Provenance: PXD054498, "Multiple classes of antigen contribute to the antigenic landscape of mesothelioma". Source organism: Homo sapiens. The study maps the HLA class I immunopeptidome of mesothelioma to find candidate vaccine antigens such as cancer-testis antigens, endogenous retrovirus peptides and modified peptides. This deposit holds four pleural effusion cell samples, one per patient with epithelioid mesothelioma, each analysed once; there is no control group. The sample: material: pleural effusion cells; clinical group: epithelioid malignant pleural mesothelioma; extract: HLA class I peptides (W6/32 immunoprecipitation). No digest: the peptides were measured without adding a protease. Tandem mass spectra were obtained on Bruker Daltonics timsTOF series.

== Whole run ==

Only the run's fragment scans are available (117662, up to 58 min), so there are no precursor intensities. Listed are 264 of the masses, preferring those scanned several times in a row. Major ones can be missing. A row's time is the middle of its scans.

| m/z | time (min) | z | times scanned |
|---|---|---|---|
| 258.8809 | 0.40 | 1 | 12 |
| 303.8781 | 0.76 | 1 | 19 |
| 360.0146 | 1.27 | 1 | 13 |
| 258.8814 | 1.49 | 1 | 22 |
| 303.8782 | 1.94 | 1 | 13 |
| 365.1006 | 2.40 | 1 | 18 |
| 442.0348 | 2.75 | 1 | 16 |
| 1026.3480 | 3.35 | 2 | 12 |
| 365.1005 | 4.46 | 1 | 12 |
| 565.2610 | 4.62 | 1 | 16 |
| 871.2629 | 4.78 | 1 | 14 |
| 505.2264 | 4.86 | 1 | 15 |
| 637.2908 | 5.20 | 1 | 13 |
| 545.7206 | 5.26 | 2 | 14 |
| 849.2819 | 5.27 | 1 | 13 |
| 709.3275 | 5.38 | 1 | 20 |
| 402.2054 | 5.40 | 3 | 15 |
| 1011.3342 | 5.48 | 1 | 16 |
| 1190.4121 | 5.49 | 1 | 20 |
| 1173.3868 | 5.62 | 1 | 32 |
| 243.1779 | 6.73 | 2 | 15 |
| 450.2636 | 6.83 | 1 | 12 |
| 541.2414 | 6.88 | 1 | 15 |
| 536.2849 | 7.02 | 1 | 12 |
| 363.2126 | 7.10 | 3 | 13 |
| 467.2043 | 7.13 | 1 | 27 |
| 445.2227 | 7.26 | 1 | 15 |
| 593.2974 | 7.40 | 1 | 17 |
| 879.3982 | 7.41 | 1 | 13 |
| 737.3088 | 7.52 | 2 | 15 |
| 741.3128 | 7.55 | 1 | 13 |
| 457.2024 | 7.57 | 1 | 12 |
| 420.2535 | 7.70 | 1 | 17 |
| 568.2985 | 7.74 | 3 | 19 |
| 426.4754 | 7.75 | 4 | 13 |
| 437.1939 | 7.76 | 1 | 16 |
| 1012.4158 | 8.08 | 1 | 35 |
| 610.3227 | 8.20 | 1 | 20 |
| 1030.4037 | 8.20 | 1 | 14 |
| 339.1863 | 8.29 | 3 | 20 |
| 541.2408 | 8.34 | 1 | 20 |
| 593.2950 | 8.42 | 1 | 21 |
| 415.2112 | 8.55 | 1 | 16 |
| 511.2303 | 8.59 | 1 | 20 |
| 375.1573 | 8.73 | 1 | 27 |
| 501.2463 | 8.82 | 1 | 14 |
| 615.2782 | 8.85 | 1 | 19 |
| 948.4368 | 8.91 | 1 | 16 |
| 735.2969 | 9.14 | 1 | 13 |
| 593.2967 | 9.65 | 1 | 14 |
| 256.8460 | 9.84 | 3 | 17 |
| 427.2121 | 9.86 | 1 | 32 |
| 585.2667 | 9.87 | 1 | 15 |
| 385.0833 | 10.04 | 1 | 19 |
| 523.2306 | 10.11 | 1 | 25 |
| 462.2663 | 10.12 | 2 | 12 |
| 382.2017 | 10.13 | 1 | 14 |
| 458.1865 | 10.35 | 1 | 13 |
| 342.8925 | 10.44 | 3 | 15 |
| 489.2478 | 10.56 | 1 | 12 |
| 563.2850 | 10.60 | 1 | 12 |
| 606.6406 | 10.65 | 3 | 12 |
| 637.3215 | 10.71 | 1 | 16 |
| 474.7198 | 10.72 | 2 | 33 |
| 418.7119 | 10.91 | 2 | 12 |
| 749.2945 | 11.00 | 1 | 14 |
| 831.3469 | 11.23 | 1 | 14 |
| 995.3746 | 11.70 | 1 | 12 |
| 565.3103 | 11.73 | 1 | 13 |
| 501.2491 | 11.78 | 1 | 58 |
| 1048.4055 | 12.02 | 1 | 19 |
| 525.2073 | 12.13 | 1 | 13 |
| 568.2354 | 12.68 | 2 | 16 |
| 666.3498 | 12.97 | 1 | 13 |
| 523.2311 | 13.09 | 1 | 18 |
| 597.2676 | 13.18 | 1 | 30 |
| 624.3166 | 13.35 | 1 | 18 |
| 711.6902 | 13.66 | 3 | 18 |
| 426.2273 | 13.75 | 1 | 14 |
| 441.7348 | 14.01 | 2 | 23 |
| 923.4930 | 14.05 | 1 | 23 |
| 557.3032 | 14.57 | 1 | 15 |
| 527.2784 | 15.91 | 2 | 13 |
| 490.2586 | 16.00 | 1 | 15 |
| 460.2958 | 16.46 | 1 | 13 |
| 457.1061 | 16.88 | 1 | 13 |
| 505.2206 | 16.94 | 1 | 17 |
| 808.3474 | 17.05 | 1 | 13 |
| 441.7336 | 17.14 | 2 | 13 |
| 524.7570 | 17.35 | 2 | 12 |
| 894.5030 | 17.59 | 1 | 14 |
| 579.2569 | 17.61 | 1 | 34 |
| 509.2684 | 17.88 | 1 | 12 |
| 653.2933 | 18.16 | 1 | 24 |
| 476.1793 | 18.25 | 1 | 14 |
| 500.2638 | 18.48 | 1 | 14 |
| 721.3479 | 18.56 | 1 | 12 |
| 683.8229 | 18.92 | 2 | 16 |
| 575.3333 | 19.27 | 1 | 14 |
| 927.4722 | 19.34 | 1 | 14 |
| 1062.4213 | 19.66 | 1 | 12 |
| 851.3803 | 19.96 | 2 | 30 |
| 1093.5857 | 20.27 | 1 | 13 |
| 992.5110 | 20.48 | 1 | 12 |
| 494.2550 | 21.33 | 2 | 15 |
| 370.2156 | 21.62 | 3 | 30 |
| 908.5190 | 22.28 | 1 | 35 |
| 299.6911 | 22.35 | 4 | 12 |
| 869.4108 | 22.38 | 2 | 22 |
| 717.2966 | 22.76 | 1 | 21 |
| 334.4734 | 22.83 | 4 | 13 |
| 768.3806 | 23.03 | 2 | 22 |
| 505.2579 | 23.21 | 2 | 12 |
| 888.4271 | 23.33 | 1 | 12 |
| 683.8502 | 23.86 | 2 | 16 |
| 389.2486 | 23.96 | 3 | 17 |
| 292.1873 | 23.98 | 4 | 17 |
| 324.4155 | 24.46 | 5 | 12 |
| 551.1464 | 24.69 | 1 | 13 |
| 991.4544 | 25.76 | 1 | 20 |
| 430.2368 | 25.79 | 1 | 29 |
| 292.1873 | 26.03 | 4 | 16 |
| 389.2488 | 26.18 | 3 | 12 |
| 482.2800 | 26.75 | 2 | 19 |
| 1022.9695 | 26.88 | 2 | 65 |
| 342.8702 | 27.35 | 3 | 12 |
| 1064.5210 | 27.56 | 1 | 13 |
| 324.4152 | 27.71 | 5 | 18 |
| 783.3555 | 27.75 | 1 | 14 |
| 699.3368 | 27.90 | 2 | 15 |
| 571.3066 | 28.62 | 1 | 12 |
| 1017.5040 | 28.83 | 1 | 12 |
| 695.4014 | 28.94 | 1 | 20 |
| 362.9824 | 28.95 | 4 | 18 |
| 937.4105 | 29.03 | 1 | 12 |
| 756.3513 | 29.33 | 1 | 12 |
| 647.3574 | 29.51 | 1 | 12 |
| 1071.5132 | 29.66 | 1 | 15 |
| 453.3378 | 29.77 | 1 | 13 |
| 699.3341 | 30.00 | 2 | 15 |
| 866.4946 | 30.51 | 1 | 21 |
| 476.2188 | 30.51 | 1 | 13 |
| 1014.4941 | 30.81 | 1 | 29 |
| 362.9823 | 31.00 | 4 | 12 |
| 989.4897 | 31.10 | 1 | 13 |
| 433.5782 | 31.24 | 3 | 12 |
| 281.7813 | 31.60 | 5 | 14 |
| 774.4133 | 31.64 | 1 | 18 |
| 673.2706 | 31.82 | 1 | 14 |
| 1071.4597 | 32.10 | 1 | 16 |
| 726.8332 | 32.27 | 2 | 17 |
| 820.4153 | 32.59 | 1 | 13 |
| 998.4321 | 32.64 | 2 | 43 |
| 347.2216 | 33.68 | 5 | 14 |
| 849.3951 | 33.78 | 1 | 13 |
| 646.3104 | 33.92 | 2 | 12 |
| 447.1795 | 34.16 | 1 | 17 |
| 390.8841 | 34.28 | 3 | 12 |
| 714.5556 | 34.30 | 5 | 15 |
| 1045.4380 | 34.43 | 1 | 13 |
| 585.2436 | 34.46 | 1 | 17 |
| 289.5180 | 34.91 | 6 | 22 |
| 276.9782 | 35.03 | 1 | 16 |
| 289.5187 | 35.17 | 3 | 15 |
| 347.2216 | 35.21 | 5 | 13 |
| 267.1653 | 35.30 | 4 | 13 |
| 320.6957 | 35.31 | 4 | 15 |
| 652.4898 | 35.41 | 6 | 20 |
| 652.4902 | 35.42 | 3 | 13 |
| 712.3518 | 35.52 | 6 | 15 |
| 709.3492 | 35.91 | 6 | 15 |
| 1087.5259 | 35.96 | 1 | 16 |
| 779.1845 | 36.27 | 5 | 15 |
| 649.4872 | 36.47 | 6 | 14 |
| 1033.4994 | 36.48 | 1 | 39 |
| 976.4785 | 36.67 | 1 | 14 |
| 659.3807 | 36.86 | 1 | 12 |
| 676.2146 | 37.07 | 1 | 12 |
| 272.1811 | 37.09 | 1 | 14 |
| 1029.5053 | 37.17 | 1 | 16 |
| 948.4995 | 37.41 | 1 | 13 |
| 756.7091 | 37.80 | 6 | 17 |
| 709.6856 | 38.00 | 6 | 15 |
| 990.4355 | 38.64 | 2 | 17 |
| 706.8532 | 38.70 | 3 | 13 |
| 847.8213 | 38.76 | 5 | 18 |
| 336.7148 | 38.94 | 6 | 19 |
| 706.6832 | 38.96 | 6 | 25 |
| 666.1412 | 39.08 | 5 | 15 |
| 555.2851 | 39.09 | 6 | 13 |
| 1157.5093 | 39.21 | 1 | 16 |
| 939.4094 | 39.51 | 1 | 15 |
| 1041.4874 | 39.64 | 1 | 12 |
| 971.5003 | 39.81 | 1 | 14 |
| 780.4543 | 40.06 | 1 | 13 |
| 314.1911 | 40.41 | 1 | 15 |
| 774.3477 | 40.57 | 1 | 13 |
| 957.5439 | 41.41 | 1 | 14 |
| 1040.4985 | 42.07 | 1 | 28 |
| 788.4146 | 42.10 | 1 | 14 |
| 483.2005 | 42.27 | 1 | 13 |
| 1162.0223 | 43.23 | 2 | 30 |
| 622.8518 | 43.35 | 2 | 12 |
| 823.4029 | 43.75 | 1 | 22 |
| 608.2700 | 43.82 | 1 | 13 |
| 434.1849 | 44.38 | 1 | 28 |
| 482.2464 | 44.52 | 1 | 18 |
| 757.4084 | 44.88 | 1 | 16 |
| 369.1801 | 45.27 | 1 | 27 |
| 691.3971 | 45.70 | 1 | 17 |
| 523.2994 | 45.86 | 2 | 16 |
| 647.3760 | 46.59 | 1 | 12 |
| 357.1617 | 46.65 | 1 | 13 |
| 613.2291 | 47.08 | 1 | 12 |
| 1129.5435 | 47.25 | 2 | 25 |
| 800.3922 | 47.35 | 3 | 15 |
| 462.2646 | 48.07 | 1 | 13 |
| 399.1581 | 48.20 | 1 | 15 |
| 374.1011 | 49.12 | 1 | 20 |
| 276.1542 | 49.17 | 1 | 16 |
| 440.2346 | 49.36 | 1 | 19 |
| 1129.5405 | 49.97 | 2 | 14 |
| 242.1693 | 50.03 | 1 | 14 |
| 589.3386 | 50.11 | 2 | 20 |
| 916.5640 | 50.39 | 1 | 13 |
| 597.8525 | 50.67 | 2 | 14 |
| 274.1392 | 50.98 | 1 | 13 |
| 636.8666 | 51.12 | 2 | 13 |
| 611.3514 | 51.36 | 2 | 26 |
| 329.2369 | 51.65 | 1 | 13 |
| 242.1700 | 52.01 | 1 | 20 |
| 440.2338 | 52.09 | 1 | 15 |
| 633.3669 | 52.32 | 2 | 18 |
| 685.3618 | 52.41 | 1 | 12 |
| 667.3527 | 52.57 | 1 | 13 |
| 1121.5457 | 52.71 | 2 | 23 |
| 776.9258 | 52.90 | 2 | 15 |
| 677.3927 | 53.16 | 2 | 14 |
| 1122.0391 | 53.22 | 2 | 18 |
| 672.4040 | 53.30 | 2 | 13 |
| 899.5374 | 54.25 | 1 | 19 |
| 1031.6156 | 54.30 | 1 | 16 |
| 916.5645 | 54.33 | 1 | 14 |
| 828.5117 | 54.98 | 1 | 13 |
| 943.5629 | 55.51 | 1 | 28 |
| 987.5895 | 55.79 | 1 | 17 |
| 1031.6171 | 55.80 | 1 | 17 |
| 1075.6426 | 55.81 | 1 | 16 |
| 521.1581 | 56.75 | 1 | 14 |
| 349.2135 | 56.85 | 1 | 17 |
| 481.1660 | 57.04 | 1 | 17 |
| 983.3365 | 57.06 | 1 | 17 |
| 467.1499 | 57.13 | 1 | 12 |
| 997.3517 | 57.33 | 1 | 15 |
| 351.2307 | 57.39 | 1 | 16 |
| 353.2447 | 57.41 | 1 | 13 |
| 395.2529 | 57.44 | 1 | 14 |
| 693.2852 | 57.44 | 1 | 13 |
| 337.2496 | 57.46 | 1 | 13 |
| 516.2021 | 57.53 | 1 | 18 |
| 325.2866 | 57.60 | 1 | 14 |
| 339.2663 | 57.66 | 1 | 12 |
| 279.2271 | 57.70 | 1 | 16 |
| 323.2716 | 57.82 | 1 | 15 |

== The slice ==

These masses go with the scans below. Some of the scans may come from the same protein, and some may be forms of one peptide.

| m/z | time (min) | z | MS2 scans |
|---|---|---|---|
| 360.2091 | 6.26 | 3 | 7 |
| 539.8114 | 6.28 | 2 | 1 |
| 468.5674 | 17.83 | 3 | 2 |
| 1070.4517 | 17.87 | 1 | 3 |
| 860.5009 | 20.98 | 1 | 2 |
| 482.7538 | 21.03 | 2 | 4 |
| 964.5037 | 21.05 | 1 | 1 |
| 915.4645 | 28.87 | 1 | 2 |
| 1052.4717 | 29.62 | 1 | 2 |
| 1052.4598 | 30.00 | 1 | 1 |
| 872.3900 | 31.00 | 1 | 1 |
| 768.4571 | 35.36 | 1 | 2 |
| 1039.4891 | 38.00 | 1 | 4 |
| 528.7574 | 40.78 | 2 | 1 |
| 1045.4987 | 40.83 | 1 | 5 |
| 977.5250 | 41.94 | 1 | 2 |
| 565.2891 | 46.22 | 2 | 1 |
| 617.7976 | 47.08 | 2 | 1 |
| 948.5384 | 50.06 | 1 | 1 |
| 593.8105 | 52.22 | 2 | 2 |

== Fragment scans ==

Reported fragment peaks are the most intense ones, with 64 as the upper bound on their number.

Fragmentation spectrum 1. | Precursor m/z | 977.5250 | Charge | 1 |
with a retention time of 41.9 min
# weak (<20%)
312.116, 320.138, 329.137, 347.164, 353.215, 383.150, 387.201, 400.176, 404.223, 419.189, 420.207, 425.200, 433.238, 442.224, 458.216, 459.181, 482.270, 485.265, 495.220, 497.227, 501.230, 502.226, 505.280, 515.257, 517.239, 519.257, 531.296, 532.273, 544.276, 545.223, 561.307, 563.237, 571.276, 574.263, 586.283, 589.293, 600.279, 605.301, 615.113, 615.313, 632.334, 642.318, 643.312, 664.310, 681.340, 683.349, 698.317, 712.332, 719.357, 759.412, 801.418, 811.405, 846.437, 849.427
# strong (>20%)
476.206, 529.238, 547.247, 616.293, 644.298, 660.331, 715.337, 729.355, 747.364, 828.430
Possible sequences:
  FAQEAISVL [98%]
Fragment matches:
mz,ion
547.25,b5
729.36,b7-H2O
660.33,b6
476.21,b4
747.36,b7
828.43,b8-H2O
529.24,b5-H2O
632.33,a6
459.18,b4-NH3
347.16,b3
519.26,a5
643.31,b6-NH3
400.18,int(AQEA)
442.22,int(QEAI)
846.44,b8
759.41,y7
642.32,b6-H2O
458.22,b4-H2O
719.36,a7

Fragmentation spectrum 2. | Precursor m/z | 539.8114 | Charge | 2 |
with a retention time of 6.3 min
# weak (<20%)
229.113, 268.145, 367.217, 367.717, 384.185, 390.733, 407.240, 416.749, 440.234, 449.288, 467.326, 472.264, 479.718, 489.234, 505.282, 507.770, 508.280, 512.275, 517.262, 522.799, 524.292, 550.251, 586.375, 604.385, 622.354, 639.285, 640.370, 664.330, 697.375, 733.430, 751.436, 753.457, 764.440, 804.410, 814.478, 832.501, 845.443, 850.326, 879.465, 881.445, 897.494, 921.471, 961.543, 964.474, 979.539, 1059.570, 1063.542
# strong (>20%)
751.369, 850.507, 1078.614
Possible sequences:
  VEPIKKHEV [99%]
Fragment matches:
mz,ion
850.51,y7
1078.61,p
640.37,y5
961.54,b8
753.46,y6
979.54,y8
733.43,int(PIKKHE)
512.28,y4
384.19,y3
832.50,b7
622.35,y5-H2O
604.39,int(PIKKH)
416.75,b7²⁺
814.48,b7-H2O
229.11,b2
472.26,b8-H2O²⁺
467.33,int(PIKK)

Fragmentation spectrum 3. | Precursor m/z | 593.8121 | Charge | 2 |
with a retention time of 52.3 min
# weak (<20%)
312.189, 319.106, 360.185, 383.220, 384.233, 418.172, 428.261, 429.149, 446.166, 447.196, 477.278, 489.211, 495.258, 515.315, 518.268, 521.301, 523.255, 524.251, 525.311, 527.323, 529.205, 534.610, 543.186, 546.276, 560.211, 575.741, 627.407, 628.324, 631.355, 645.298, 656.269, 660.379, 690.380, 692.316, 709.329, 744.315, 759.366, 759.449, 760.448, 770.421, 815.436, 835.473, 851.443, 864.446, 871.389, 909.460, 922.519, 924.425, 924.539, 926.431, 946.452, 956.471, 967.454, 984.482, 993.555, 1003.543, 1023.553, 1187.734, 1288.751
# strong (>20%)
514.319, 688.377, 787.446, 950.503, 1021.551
Possible sequences:
  KIWPYVYAF [99%]
Fragment matches:
mz,ion
787.45,b6
950.50,b7
1021.55,b8
688.38,b5
922.52,a7
523.26,int(PYVY)
360.19,int(PYV)
759.37,y6
428.26,b3
447.20,int(WPY)
759.45,a6
770.42,b6-NH3
525.31,b4
1003.54,b8-H2O
524.25,int(PYVY) isotope
993.56,a8
660.38,a5

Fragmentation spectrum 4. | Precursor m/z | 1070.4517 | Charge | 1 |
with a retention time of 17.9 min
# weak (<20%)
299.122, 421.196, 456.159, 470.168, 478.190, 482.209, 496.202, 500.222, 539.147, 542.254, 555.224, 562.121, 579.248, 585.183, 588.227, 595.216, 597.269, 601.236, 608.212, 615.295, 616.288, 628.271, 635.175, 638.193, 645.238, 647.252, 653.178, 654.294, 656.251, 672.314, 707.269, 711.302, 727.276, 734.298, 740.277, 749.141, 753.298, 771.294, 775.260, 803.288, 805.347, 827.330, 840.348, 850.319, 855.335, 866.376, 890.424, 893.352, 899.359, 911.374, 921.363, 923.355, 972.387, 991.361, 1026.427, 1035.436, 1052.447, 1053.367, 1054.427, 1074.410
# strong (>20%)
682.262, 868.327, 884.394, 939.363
Possible sequences:
  GEPDGPEGEAL [99%]
Fragment matches:
mz,ion
884.39,y9
682.26,b7
939.36,b10
868.33,b9
672.31,y7
615.30,y6
866.38,y9-H2O
850.32,b9-H2O
1052.45,p-H2O
616.29,y6 isotope
496.20,int(PDGPE)
911.37,a10

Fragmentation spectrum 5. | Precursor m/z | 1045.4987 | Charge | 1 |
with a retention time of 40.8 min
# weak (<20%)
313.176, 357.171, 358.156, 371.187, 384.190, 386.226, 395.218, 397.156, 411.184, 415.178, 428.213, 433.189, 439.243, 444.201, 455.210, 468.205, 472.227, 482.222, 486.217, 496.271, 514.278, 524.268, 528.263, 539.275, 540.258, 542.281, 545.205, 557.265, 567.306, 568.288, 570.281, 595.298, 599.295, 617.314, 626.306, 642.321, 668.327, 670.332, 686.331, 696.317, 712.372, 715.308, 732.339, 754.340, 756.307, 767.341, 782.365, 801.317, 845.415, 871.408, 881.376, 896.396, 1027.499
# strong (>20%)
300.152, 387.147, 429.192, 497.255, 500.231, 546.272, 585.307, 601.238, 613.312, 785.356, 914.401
Possible sequences:
  AELDALGDEL [99%]
Fragment matches:
mz,ion
500.23,b5
613.31,b6
914.40,b9
546.27,y5
785.36,b8
429.19,b4
300.15,int(LDA)
670.33,b7
528.26,y5-H2O
358.16,y3-H2O
845.42,y8
595.30,b6-H2O
415.18,y4-H2O
732.34,y7
896.40,b9-H2O
767.34,b8-H2O
482.22,b5-H2O
617.31,y6
433.19,y4
599.30,y6-H2O
357.17,int(DALG)

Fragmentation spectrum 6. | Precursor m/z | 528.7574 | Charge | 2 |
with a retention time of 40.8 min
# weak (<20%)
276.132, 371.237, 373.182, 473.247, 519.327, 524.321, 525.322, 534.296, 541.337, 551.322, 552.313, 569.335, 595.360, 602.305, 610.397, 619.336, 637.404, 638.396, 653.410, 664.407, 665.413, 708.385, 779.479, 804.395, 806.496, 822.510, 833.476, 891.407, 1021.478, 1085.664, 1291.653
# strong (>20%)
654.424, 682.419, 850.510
Possible sequences: unidentified

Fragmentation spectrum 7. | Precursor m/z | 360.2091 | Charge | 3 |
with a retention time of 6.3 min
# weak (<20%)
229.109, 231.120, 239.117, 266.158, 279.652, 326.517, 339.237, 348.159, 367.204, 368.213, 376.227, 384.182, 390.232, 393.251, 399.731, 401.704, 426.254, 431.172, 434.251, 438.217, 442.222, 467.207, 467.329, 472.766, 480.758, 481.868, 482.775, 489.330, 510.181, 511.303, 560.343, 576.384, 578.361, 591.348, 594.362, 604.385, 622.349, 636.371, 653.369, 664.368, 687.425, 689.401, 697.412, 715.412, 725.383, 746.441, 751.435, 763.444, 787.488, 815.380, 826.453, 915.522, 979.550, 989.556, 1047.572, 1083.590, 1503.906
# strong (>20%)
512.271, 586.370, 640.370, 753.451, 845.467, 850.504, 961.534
Same neutral mass as scan 2, at another charge and at about the same time. Recurring here: scan 2's b8, y3, y4, y5, y6, y7 and y8.
Possible sequences:
  VEPIKKHEV [99%]
Fragment matches:
mz,ion
850.50,y7
640.37,y5
961.53,b8
753.45,y6
512.27,y4
384.18,y3
979.55,y8
467.33,int(PIKK)
339.24,int(PIK)
266.16,int(KH)
604.39,int(PIKKH)

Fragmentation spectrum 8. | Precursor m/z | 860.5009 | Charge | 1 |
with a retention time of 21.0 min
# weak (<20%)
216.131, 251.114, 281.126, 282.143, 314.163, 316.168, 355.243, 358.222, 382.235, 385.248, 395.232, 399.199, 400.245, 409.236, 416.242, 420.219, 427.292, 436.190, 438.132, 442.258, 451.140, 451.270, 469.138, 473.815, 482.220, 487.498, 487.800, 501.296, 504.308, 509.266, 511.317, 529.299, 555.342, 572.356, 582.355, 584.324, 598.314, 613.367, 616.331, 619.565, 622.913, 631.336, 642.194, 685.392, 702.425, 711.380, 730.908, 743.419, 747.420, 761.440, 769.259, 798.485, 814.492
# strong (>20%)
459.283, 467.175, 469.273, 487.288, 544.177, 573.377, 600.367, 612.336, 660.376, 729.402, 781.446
Possible sequences:
  VTSKALEL [98%]
Fragment matches:
mz,ion
600.37,b6
729.40,b7
487.29,b5
469.27,b5-H2O
660.38,y6
459.28,a5
573.38,y5
314.16,int(ALE)
711.38,b7-H2O
416.24,b4
761.44,y7
442.26,int(KALE)
582.36,b6-H2O
555.34,y5-H2O
743.42,y7-H2O

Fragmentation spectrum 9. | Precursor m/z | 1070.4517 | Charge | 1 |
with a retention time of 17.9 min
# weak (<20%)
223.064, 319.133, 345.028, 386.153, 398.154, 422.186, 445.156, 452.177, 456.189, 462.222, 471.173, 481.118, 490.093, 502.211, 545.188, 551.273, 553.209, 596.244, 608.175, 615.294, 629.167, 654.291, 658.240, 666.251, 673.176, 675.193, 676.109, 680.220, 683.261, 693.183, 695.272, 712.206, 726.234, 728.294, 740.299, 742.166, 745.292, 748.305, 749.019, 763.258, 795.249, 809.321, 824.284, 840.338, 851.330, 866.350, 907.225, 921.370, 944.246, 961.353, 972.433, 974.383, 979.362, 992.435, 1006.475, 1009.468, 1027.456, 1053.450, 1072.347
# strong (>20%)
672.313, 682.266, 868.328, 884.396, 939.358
The same precursor as scan 4 and at about the same time. The peaks in common include that scan's b7, b9, b10, y6, y7 and y9.
Possible sequences:
  GEPDGPEGEAL [99%]
Fragment matches:
mz,ion
884.40,y9
868.33,b9
939.36,b10
682.27,b7
672.31,y7
840.34,a9
615.29,y6
683.26,b7 isotope
921.37,b10-H2O
654.29,y7-H2O
1053.45,p-NH3
553.21,b6

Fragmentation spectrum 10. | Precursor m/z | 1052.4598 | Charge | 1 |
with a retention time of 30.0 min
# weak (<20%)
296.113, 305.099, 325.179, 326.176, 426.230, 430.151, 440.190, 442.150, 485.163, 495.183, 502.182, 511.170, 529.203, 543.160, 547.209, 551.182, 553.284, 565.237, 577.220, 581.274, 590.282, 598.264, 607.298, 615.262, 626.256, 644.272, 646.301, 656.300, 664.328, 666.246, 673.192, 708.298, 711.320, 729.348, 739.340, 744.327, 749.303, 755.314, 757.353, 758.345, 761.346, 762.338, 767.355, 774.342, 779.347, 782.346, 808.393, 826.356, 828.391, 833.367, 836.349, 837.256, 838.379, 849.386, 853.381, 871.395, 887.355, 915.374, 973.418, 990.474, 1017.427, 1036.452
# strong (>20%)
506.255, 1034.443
Possible sequences:
  WSDGTPLNY [98%]
Fragment matches:
mz,ion
506.26,y4
1034.44,p-H2O
757.35,b7
871.40,b8
529.20,b5-H2O
729.35,a7
853.38,b8-H2O
739.34,b7-H2O
626.26,b6-H2O
607.30,y5
646.30,y6-H2O
779.35,y7
547.21,b5
664.33,y6
762.34,y7-NH3
849.39,y8-NH3
325.18,int(PLN)
761.35,y7-H2O
644.27,b6
758.35,b7 isotope
426.23,int(TPLN)
296.11,y2
590.28,y5-NH3

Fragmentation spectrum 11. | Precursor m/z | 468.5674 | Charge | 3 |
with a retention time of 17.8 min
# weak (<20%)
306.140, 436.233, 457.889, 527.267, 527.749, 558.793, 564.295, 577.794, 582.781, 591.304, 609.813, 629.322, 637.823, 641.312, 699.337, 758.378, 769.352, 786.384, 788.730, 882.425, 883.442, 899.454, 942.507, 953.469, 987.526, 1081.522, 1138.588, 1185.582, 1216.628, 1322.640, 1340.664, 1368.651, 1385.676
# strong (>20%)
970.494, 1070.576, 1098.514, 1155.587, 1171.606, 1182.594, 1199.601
Possible sequences: none found

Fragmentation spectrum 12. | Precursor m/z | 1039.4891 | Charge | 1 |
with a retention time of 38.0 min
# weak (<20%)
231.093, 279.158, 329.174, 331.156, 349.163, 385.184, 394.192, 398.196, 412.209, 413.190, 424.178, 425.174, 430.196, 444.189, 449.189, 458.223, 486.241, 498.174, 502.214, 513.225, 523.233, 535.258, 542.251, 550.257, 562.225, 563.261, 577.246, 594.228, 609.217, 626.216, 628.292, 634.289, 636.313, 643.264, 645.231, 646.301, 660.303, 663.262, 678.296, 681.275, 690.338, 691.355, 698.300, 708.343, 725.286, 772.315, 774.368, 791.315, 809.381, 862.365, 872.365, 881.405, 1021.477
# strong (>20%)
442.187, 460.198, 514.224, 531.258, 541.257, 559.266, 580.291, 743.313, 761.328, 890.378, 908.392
Possible sequences:
  TETQVSDFL [99%]
Fragment matches:
mz,ion
559.27,b5
460.20,b4
761.33,b7
541.26,b5-H2O
580.29,y5
908.39,b8
890.38,b8-H2O
743.31,b7-H2O
442.19,b4-H2O
809.38,y7
708.34,y6
628.29,b6-H2O
646.30,b6
1021.48,p-H2O
690.34,y6-H2O
329.17,int(TQV)
542.25,b5-NH3
458.22,int(ETQV)
394.19,y3
279.16,y2
231.09,b2

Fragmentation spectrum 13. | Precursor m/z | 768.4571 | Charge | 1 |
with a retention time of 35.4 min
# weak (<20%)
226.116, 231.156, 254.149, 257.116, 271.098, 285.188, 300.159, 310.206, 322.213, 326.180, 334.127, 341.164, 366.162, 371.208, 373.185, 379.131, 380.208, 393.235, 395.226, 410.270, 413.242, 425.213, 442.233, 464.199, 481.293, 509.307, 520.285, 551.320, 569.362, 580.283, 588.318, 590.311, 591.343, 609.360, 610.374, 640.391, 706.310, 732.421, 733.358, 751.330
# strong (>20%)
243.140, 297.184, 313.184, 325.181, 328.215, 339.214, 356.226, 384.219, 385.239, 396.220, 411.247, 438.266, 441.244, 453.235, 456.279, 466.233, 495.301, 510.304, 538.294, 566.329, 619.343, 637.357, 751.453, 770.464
Possible sequences:
  GAALAGPVL [99%]
Fragment matches:
mz,ion
385.24,y4
328.22,y3
637.36,b8
313.18,b4
456.28,y5
325.18,int(AGPV)
441.24,b6
356.23,a5
538.29,b7
619.34,b8-H2O
384.22,b5
510.30,a7
569.36,y6
285.19,a4
640.39,y7
254.15,int(GPV)
413.24,a6
520.29,b7-H2O
226.12,int(AGP)
609.36,a8
326.18,int(AGPV) isotope
310.21,y3-H2O

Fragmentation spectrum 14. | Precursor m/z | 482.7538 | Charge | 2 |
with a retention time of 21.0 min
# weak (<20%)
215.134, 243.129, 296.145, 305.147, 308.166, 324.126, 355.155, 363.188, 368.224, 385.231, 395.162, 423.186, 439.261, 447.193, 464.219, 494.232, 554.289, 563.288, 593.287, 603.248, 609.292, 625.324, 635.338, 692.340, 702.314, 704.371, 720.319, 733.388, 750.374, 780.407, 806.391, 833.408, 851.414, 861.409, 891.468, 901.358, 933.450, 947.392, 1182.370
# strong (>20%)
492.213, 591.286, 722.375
Possible sequences:
  IEPADAHVL [99%]
Fragment matches:
mz,ion
722.38,y7
591.29,int(PADAHV)
492.21,int(PADAH)
625.32,y6
554.29,y5
833.41,b8
851.41,y8
704.37,y7-H2O
368.22,y3
395.16,int(ADAH)
439.26,y4
355.16,int(PADA)
215.13,a2
324.13,int(DAH)
243.13,b2
308.17,int(AHV)

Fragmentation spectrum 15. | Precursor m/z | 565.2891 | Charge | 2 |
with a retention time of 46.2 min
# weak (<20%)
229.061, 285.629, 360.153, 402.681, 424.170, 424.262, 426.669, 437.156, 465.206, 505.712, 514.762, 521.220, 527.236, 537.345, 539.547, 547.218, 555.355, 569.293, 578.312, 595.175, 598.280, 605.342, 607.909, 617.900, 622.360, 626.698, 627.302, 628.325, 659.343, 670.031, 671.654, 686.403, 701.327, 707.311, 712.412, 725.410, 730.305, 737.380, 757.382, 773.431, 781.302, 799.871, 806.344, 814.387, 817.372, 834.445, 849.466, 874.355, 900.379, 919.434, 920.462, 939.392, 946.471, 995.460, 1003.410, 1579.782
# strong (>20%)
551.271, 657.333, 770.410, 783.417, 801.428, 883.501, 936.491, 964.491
Possible sequences:
  DMLLRATYF [99%]
Fragment matches:
mz,ion
883.50,y7
770.41,y6
964.49,b8
801.43,b7
783.42,b7-H2O
657.33,y5
936.49,a8
773.43,a7
360.15,b3
229.06,b2-H2O
946.47,b8-H2O

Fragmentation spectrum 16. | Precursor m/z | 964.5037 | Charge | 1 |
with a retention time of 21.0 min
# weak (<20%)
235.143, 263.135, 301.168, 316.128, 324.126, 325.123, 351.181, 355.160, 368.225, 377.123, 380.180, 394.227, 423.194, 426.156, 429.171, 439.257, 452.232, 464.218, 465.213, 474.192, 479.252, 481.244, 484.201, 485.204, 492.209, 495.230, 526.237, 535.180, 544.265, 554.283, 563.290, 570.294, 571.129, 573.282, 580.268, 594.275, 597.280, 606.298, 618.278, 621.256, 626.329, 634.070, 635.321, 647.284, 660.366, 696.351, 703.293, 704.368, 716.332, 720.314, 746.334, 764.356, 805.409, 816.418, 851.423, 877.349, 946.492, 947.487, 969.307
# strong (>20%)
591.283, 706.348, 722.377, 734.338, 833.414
Same neutral mass as scan 14, at another charge and at about the same time. Recurring here: that scan's b8, y3, y4, y5, y7 and y8.
Possible sequences:
  IEPADAHVL [99%]
Fragment matches:
mz,ion
722.38,y7
833.41,b8
734.34,b7
706.35,a7
591.28,int(PADAHV)
439.26,y4
368.23,y3
492.21,int(PADAH)
597.28,b6
554.28,y5
805.41,a8
947.49,p-NH3
946.49,p-H2O
704.37,y7-H2O
423.19,int(DAHV)
324.13,int(DAH)
716.33,b7-H2O
355.16,int(PADA)
851.42,y8
526.24,b5

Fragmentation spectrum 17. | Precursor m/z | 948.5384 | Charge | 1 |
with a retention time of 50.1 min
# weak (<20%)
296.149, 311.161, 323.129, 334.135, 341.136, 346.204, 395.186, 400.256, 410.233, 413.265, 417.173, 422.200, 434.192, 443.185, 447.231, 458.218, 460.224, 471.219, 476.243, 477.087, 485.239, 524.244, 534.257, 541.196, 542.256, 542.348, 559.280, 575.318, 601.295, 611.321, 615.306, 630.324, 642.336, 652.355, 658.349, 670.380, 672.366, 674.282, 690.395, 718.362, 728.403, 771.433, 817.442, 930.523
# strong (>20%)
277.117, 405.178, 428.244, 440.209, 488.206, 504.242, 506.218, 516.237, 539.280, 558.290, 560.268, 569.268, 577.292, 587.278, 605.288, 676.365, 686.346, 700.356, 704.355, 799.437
Possible sequences:
  FEGATVVIL [99%]
Fragment matches:
mz,ion
587.28,b6-H2O
686.35,b7-H2O
704.36,b7
605.29,b6
488.21,b5-H2O
577.29,a6
506.22,b5
799.44,b8-H2O
277.12,b2
405.18,b4
676.37,a7
334.14,b3
817.44,b8
930.52,p-H2O

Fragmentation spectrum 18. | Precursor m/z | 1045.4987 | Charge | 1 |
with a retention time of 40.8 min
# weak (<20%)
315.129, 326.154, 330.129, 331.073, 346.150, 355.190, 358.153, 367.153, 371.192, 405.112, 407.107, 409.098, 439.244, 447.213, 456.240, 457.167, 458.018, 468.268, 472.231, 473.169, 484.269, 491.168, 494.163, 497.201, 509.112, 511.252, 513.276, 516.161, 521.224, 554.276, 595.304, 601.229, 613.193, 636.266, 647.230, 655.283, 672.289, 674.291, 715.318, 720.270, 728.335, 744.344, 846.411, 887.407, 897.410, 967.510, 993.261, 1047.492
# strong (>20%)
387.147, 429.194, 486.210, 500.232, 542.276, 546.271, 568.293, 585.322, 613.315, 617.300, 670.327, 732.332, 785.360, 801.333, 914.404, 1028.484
The same precursor as scan 5 and at about the same time. Recurring here: scan 5's b5, b6, b7, b8, b9, y5, y6 and y7.
Possible sequences:
  AELDALGDEL [99%]
Fragment matches:
mz,ion
500.23,b5
613.32,b6
785.36,b8
546.27,y5
914.40,b9
429.19,b4
585.32,a6
670.33,b7
732.33,y7
1028.48,p-NH3
617.30,y6
595.30,b6-H2O
358.15,y3-H2O
472.23,a5

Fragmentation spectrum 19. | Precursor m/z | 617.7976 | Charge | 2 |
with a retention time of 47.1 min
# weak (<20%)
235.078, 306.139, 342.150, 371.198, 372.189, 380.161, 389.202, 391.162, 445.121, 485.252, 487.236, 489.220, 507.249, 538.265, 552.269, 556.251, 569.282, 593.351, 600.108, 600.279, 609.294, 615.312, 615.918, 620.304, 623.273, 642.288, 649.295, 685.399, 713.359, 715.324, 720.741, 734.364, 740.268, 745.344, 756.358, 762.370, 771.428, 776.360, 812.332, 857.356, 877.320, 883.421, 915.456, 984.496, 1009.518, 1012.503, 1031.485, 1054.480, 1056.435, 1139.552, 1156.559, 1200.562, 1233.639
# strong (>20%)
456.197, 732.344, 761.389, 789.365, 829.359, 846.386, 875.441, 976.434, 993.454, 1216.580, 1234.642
Possible sequences:
  QLFNYLNHW [99%]
Fragment matches:
mz,ion
993.45,y7
732.34,y5
846.39,y6
456.20,y3
875.44,b7-H2O
829.36,y6-NH3
761.39,b6-H2O
976.43,y7-NH3
569.28,y4
649.30,b5-NH3
372.19,b3-NH3
485.25,b4-H2O
1012.50,b8-H2O
538.27,int(LFNY)
715.32,y5-NH3
507.25,b8-NH3²⁺
609.29,p-NH3²⁺

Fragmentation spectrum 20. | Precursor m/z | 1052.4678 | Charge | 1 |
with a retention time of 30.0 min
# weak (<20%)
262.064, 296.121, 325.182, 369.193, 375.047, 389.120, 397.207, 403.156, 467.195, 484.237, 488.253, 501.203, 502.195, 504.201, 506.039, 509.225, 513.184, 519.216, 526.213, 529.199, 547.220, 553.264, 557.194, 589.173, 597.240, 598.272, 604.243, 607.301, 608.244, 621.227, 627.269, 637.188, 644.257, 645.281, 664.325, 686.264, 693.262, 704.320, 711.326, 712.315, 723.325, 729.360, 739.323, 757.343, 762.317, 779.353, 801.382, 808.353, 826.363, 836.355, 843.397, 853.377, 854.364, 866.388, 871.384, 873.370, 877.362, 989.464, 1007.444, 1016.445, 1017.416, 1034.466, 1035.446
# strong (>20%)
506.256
Same precursor as scan 10 and at about the same time. Recurring here: that scan's b6, b7, b8, y2, y4, y5, y6 and y7.
Possible sequences:
  WSDGTPLNY [99%]
Fragment matches:
mz,ion
506.26,y4
1035.45,p-NH3
871.38,b8
757.34,b7
529.20,b5-H2O
488.25,y4-H2O
854.36,b8-NH3
739.32,b7-H2O
296.12,y2
607.30,y5
325.18,int(PLN)
729.36,a7
664.33,y6
779.35,y7
866.39,y8
853.38,b8-H2O
843.40,a8
644.26,b6
762.32,y7-NH3

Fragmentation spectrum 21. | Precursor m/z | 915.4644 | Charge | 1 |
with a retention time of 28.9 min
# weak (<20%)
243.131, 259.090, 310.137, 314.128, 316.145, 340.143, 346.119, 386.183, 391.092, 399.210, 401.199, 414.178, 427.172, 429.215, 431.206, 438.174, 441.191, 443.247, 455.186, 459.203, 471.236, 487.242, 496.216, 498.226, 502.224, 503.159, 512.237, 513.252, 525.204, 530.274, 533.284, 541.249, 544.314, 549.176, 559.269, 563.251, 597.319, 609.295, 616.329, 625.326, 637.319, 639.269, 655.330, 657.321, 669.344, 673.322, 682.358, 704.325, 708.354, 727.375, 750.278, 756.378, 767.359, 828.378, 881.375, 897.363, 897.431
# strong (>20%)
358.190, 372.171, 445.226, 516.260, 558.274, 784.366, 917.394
Possible sequences:
  LEEVSPEL [98%]
Fragment matches:
mz,ion
358.19,y3
445.23,y4
558.27,b5
372.17,b3
784.37,b7
471.24,b4
243.13,b2
655.33,b6
756.38,a7
443.25,a4
673.32,y6
530.27,a5
637.32,b6-H2O
314.13,int(SPE)
897.43,p-H2O
559.27,b5 isotope
544.31,y5
316.15,int(EVS)
259.09,int(EE)

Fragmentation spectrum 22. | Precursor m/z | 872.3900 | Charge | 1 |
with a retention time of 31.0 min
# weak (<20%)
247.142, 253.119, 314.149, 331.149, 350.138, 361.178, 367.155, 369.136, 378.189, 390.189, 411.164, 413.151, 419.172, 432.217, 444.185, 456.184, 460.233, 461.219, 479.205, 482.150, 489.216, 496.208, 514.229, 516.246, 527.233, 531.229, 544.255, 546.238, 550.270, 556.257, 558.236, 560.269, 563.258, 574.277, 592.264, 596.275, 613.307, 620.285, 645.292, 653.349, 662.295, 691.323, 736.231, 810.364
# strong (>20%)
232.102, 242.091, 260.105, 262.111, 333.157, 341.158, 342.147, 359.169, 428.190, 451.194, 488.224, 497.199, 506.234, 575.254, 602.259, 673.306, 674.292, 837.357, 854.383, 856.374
Possible sequences:
  QMVFNAY [90%]
Fragment matches:
mz,ion
674.29,b6-NH3
359.17,b3
854.38,p-H2O
602.26,b5-H2O
506.23,b4
673.31,b6-H2O
333.16,int(FNA)
488.22,b4-H2O
497.20,y4-NH3
260.11,b2
514.23,y4
596.28,y5-NH3
432.22,int(VFNA)
367.16,y3
691.32,b6
489.22,b4-NH3
620.29,b5
613.31,y5
253.12,y2
378.19,int(MVF)
247.14,int(VF)

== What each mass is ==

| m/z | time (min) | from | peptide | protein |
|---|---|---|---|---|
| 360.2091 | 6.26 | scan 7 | VEPIKKHEV | PSAP |
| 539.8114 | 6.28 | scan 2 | VEPIKKHEV | PSAP |
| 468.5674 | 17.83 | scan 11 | unlabelled | - |
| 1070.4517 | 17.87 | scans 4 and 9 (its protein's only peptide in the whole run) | GEPDGPEGEAL | PDZD8 (rests on one peptide) |
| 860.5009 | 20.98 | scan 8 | VTSKALEL | PLTP |
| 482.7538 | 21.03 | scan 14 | IEPADAHVL | NAA50 |
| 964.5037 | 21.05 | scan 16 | IEPADAHVL | NAA50 |
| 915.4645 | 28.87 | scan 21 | LEEVSPEL | PSAP |
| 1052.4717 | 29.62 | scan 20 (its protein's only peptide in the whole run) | WSDGTPLNY | PLA2R1 (rests on one peptide) |
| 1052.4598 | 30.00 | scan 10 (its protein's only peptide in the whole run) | WSDGTPLNY | PLA2R1 (rests on one peptide) |
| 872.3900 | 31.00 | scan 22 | QMVFNAY | - |
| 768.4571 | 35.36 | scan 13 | GAALAGPVL | PSAP |
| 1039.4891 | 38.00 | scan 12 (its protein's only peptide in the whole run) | TETQVSDFL | MIDN (rests on one peptide) |
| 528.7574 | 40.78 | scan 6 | unlabelled | - |
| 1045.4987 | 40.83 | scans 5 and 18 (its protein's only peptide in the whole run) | AELDALGDEL | CHMP5 (rests on one peptide) |
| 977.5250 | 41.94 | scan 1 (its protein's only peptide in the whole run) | FAQEAISVL | PPP2R1B (rests on one peptide) |
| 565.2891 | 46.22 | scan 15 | DMLLRATYF | PLTP |
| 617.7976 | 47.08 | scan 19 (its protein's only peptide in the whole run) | QLFNYLNHW | FN3K (rests on one peptide) |
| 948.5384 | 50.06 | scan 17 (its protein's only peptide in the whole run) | FEGATVVIL | AAR2 (rests on one peptide) |
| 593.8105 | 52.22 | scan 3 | KIWPYVYAF | AK3 |

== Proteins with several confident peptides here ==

- Scans 2, 7, 13 and 21: 3 peptides of Prosaposin (PSAP, P07602). These scans cover residues 12-20, 299-307 and 373-380 of its 524 residues.
- Scans 8 and 15: 2 peptides of Phospholipid transfer protein (PLTP, P55058). These scans cover residues 26-33 and 300-308 of its 493 residues.